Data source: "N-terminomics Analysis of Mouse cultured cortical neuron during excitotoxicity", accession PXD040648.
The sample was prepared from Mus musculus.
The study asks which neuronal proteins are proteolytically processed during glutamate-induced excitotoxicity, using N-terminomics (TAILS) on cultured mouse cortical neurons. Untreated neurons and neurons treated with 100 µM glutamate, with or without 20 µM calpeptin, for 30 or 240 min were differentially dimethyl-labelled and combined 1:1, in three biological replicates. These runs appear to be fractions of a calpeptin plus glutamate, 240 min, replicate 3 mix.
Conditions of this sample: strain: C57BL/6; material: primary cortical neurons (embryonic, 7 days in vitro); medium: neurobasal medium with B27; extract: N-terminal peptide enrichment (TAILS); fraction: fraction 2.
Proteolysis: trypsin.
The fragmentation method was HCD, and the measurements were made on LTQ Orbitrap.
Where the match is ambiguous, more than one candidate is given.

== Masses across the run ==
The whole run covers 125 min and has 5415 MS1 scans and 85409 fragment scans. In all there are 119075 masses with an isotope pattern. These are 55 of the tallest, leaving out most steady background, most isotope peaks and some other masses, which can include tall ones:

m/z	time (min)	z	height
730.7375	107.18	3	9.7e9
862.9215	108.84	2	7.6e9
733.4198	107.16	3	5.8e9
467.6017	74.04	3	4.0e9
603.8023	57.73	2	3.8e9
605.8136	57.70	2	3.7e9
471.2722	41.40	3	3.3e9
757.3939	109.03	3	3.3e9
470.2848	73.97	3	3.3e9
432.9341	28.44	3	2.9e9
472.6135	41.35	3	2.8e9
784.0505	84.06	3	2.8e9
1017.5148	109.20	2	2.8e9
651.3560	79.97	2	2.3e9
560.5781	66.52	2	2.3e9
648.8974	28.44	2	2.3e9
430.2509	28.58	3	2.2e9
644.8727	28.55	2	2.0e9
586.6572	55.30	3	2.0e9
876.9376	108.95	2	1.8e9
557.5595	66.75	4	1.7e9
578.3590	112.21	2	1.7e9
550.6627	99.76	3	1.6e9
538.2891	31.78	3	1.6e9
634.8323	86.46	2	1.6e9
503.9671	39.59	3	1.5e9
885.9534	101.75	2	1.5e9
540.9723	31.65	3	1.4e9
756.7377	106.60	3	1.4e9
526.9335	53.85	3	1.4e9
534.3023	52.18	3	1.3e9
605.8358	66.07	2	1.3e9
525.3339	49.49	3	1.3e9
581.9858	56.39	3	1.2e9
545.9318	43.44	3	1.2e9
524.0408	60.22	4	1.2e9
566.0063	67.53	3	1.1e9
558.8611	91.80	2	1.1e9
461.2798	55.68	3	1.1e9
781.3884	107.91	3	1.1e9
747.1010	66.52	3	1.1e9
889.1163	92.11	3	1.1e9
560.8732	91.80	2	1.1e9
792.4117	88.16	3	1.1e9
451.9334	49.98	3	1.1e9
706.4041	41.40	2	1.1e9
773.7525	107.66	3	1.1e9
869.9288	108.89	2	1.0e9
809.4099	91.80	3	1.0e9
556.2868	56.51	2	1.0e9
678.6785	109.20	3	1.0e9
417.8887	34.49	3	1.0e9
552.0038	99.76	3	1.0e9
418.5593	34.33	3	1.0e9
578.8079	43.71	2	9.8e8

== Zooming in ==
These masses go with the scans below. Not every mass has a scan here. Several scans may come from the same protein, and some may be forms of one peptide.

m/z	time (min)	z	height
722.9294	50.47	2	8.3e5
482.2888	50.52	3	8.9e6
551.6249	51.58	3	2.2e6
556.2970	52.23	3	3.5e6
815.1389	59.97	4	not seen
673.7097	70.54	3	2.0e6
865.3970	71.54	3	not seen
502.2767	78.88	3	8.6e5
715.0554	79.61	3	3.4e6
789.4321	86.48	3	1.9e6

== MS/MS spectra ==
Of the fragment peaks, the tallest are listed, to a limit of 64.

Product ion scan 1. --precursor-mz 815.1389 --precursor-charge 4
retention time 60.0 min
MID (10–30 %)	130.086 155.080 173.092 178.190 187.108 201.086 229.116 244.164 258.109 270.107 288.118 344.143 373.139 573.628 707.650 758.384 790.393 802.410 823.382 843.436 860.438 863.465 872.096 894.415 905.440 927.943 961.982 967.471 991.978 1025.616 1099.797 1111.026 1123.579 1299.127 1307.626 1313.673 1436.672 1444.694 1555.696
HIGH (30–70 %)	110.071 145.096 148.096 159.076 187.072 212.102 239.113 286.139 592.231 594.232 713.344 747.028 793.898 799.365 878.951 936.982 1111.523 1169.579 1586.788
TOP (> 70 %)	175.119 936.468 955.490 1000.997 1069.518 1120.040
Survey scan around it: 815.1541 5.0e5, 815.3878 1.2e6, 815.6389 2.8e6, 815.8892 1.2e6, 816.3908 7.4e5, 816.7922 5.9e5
Peak assignments:
y19++	1120.040
y16++	936.468
y17++	1000.997
y18++	1069.518
y1+	175.119
y7+	955.490
y15++	878.951
int. GE	187.072
y20++	1169.579
y13++	793.898
a2+	145.096
y19-NH3++	1111.523
y19+++	747.028
int. TG	159.076
b3-H2O+	212.102
y6+	799.365
y4++	286.139
y13+	1586.788
int. TH	239.113
imm(H)	110.071
y18+++	713.344
b2+	173.092
b2-H2O+	155.080
y14++	843.436
y11+	1444.694
y10+	1313.673
y22+++	872.096
y19-H2O++	1111.026
int. DVE	344.143
int. GEA	258.109
int. TGE	288.118
y12++	758.384
int. SK(me2)	244.164
y17-H2O++	991.978
int. EA	201.086
int. TGE-H2O	270.107
int. VE	229.116
y16-NH3++	927.943
int. GEAD	373.139
y22-NH3++	1299.127
y22++	1307.626
Possible peptides:
1) ATGEADVEFVTHEDAVAAMSK(me2)DK(me2)NNMQHR (85%)
2) none of these (15%)

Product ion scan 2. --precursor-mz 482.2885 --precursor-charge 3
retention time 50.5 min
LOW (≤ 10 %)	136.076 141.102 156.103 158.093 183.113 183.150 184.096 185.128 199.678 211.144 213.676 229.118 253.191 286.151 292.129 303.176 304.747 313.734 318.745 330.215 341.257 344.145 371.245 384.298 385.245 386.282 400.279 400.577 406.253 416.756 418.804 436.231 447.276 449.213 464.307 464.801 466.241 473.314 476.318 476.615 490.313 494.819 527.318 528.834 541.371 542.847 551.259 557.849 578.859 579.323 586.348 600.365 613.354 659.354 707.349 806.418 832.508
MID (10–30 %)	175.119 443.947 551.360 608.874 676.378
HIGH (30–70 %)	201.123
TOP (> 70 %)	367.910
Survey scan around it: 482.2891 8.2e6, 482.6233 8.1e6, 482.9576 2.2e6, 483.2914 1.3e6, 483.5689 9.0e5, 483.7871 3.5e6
Peak assignments:
y8+++	367.910
a2+	201.123
y5+	676.378
y8++	551.360
y9++	608.874
y10+++	443.947
y1+	175.119
y7++	494.819
y3+	466.241
b6++	385.245
y9+++	406.253
y6+	832.508
b2+	229.118
y4+	579.323
y9-NH3++	600.365
y6++	416.756
parent-NH3+++	476.615
int. PI-CO	183.150
imm(Y)	136.076
b8++	490.313
b3+	344.145
y1-NH3+	158.093
y5-NH3+	659.354
y8-NH3++	542.847
int. PI	211.144
int. YQ	292.129
y2-NH3+	286.151
y2+	303.176
int. DLK(me2)K(me2)	541.371
b5+	613.354
y3-NH3+	449.213
Possible peptides:
1) DLDLK(me2)K(me2)PIYQR (90%)

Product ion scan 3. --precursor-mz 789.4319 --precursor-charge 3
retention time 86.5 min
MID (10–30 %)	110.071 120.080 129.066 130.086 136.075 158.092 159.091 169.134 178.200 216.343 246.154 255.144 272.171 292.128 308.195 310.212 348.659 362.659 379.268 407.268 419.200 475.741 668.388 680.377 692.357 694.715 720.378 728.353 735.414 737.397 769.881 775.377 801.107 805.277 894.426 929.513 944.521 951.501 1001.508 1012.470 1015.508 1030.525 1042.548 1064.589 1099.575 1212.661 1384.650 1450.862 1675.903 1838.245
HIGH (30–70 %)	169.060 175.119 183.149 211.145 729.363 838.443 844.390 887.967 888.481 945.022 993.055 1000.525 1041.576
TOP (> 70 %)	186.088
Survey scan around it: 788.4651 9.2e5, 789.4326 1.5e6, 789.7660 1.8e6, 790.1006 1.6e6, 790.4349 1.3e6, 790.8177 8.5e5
Peak assignments:
b2+	186.088
y15++	838.443
y7+	729.363
y16++	887.967
int. PL	211.145
int. PL-CO	183.149
y1+	175.119
y18++	993.055
y17++ M+1	945.022
b2-NH3+	169.060
y9+	1000.525
y19++	1041.576
y8+	844.390
y17++	944.521
y11+	1212.661
y19+++	694.715
y2-NH3+	255.144
y13++	737.397
y2+	272.171
y10+	1099.575
int. VPPL	407.268
y15+	1675.903
y12++	680.377
imm(F)	120.080
int. PLV	310.212
a2+	158.092
Possible peptides:
1) GQVPPLVTTNFLVK(me2)DQGNASPR (90%)

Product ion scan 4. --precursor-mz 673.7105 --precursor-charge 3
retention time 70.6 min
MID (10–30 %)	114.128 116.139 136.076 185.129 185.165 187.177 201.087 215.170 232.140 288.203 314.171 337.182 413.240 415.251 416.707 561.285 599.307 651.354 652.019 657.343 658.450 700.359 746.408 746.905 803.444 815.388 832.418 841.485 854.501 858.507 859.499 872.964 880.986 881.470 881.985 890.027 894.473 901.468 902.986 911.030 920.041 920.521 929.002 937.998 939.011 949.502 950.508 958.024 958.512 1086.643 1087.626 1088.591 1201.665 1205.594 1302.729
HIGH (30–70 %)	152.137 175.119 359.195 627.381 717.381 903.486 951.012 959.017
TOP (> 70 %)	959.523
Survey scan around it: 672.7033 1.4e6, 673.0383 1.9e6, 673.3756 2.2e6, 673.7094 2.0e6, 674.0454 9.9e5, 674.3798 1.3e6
Peak assignments: no ion series assigned
Possible peptides: no confident match

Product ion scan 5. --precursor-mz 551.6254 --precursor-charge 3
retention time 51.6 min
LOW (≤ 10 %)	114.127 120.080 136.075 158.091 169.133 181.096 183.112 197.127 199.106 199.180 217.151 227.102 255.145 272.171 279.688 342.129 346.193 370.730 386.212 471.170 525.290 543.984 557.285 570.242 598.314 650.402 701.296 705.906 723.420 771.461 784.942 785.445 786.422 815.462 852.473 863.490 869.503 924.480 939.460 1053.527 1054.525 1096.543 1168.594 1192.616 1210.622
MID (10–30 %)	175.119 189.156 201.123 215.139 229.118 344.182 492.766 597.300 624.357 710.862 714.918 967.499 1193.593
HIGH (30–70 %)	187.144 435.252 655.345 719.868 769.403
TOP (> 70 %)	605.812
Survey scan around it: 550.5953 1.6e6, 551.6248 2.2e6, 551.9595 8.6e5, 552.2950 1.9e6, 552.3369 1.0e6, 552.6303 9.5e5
Peak assignments: no ion series assigned
Possible peptides: no reliable match

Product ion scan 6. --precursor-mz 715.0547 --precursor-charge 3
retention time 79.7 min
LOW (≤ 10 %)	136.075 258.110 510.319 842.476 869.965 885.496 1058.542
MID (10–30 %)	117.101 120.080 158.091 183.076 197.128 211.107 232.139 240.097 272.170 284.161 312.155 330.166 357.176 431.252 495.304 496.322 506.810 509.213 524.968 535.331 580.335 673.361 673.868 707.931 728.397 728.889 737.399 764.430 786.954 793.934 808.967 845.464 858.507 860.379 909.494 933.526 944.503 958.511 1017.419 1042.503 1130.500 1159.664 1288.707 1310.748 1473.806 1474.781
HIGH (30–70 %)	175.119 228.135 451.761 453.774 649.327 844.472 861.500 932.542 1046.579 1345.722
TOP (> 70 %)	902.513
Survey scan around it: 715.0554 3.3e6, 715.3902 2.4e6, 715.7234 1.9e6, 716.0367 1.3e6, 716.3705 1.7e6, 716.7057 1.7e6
Peak assignments:
y7+	861.500
y1+	175.119
b2+	228.135
y8+	932.542
y9+	1046.579
y12+	1345.722
y15++	844.472
int. LDT	330.166
b2-NH3+	211.107
y13-NH3++	728.889
y13++	737.399
y12++ M+1	673.868
y12++	673.361
y7++	431.252
y17++	958.511
y10+	1159.664
y10++	580.335
int. LDT-H2O	312.155
y14++	793.934
int. QLD	357.176
y13-H2O++	728.397
imm(F)	120.080
y11+	1288.707
y13+	1473.806
y2+	232.139
y6+	764.430
y1-NH3+	158.091
y4+	535.331
Possible peptides:
1) VQLDTIQGELNAPTQFK(me2)GR (85%)
2) none of these (15%)

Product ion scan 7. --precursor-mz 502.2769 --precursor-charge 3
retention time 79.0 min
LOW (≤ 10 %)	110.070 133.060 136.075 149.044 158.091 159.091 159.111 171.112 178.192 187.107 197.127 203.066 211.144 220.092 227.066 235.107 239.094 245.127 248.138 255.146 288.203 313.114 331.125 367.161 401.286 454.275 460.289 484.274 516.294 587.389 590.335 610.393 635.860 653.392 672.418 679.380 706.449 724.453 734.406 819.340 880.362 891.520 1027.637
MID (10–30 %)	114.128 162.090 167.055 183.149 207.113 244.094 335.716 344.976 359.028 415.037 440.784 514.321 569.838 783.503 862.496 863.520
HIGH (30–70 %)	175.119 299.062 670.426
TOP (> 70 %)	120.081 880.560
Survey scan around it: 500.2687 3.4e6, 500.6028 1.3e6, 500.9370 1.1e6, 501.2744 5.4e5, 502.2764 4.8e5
Peak assignments:
imm(F)	120.081
y7+	880.560
y5+	670.426
y1+	175.119
y5++	335.716
y7++	440.784
int. DQ	244.094
a2+	207.113
int. PL-CO	183.149
y8++	514.321
y9-NH3++	569.838
y6+	783.503
y7-NH3+	863.520
b2+	235.107
int. SDQ	331.125
y11++	679.380
y8+	1027.637
int. SD	203.066
y10++	635.860
y1-NH3+	158.091
int. FP	245.127
y5-NH3+	653.392
int. PL	211.144
y3+	460.289
int. SDQ-H2O	313.114
int. PLPLK(me2)E	706.449
Possible peptides:
1) FSDQFPLPLK(me2)ER (90%)

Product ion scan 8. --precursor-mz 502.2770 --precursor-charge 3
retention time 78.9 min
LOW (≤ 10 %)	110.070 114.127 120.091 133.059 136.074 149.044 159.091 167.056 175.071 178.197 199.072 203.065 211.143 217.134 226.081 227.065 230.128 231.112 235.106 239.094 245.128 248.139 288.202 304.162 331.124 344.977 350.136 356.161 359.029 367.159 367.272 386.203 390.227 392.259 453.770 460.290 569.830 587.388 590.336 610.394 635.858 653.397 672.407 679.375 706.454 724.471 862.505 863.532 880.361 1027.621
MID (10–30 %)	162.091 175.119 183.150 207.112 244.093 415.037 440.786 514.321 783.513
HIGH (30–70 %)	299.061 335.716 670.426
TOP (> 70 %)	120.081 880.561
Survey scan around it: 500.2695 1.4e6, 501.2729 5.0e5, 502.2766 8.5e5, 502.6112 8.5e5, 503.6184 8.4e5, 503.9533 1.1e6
The same precursor as scan 7 and at about the same time. The peaks in common include that scan's y5++, y6+, y7+, y7++, y8+, y8++, y10++ and y11++.
Peak assignments:
imm(F)	120.081
y7+	880.561
y5+	670.426
y5++	335.716
y7++	440.786
y1+	175.119
a2+	207.112
int. DQ	244.093
int. PL-CO	183.150
y8++	514.321
y6+	783.513
y9-NH3++	569.830
int. SDQ	331.124
y8+	1027.621
y7-NH3+	863.532
int. SD	203.065
y5-NH3+	653.397
y6++	392.259
y11++	679.375
b2+	235.106
int. PL	211.143
int. FP	245.128
y2+	304.162
int. FP-CO	217.134
y10++	635.858
b3+	350.136
int. SD-CO	175.071
int. PLPLK(me2)E	706.454
y3+	460.290
int. PLK(me2)	367.272
Possible peptides:
1) FSDQFPLPLK(me2)ER (90%)

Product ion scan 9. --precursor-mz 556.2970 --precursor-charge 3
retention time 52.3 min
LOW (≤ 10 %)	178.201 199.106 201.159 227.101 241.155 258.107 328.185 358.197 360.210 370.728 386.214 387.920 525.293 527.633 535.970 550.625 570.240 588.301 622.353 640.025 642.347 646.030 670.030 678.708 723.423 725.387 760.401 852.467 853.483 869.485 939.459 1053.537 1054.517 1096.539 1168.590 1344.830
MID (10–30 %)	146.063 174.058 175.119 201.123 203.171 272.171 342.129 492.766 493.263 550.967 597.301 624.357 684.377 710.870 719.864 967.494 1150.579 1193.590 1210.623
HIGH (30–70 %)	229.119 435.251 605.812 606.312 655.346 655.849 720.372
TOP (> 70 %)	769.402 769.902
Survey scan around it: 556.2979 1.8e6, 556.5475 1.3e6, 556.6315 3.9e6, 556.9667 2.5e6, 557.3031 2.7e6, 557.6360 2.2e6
Peak assignments:
y13++ M+1	769.902
y13++	769.402
y10++ M+1	606.312
y10++	605.812
int. VE	229.119
y7++	435.251
y11++ M+1	655.849
y11++	655.346
y12++ M+1	720.372
y10-NH3+	1193.590
y12++	719.864
y1+	175.119
int. VE-CO	201.123
y5-NH3+	624.357
y2+	272.171
y8-NH3+	967.494
int. PED	342.129
y10+	1210.623
y10-NH3++	597.301
y8++ M+1	493.263
y8++	492.766
y3+	386.214
int. PE-CO	199.106
y4-NH3+	525.293
int. PE	227.101
y6++	370.728
y9-NH3+	1096.539
a2+	201.159
parent-NH3+++	550.625
b3+	358.197
y6-NH3+	723.423
y7-NH3+	852.467
int. PEDEV	570.240
y13-H2O++	760.401
int. VEV	328.185
Possible peptides:
1) (me2)-TVEVPEDEVVRNPR (90%)

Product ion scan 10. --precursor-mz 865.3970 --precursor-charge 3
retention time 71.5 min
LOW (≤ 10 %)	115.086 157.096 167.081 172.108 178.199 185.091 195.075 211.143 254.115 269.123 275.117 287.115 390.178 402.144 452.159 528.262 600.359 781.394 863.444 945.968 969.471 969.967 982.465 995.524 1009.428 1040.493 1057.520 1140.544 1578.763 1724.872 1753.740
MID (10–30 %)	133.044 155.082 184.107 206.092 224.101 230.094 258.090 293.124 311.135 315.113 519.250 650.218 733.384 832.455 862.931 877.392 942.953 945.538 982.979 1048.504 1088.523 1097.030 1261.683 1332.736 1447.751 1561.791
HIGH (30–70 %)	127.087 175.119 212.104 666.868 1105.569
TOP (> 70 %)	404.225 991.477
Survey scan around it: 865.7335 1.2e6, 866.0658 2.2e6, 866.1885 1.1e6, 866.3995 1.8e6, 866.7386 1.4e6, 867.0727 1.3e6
Peak assignments:
y16++	991.477
y3+	404.225
y11++	666.868
a2+	127.087
y9+	1105.569
y1+	175.119
int. PN	212.104
b2+	155.082
b3+	315.113
y6+	733.384
int. PC(cam)	258.090
y11+	1332.736
imm(C(cam))	133.044
int. PC(cam)-CO	230.094
y8+	945.538
y15++	942.953
y7+	832.455
y18++	1097.030
y14++	862.931
y4+	519.250
int. PN-CO	184.107
y13+	1561.791
y10+	1261.683
y17++	1048.504
y12+	1447.751
int. SP-H2O	167.081
b4+	402.144
y14+	1724.872
y19++	1140.544
a3+	287.115
y16-H2O++	982.465
int. SP	185.091
y13++	781.394
int. SP-CO	157.096
Possible peptides:
1) GPC(cam)SPNPC(cam)YNDAK(me2)C(cam)LVTLDTQR (90%)

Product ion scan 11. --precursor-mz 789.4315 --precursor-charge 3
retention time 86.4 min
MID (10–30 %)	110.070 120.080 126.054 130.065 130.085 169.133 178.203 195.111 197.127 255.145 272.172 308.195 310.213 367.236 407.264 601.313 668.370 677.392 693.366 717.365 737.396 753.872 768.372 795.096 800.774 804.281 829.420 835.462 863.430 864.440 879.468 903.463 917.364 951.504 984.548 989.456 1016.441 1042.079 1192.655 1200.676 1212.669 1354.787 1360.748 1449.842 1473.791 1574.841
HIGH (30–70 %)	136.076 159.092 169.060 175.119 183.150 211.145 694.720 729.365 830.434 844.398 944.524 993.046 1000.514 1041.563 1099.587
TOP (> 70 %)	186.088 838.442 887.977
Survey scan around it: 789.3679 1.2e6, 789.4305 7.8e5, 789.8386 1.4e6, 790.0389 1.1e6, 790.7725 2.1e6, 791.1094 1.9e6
Same precursor as scan 3 and at about the same time. The peaks in common include scan 3's y11+, y13++, y15++, y16++, y17++, y18++, y19++ and y19+++.
Peak assignments:
b2+	186.088
y15++	838.442
y16++	887.977
y7+	729.365
int. PL	211.145
y17++	944.524
y18++	993.046
y1+	175.119
int. PL-CO	183.150
y19++	1041.563
y19+++	694.720
y9+	1000.514
b2-NH3+	169.060
y10+	1099.587
y8+	844.398
y13++	737.396
int. VPPL	407.264
y2+	272.172
int. PPL	308.195
y11+	1212.669
y2-NH3+	255.145
int. PLV	310.213
y13+	1473.791
imm(F)	120.080
int. VP-CO	169.133
int. VP	197.127
y6+	601.313
y14+	1574.841
y16-NH3++	879.468
Possible peptides:
1) GQVPPLVTTNFLVK(me2)DQGNASPR (90%)

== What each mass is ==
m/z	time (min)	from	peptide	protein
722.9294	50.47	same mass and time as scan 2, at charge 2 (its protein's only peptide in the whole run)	DLDLK(me2)K(me2)PIYQR	Mat2a (rests on one peptide)
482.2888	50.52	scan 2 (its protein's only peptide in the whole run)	DLDLK(me2)K(me2)PIYQR	Mat2a (rests on one peptide)
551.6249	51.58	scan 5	not assigned	-
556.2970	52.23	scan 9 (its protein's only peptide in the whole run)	(me2)-TVEVPEDEVVRNPR	Mtdh (rests on one peptide)
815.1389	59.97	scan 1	ATGEADVEFVTHEDAVAAMSK(me2)DK(me2)NNMQHR	Hnrnph3
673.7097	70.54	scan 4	not assigned	-
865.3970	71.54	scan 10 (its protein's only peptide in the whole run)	GPC(cam)SPNPC(cam)YNDAK(me2)C(cam)LVTLDTQR	Mfge8 (rests on one peptide)
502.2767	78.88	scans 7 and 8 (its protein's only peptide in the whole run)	FSDQFPLPLK(me2)ER	Tnpo1 (rests on one peptide)
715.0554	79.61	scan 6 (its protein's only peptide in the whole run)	VQLDTIQGELNAPTQFK(me2)GR	Nup54 (rests on one peptide)
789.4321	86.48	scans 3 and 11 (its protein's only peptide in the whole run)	GQVPPLVTTNFLVK(me2)DQGNASPR	Sec24c (rests on one peptide)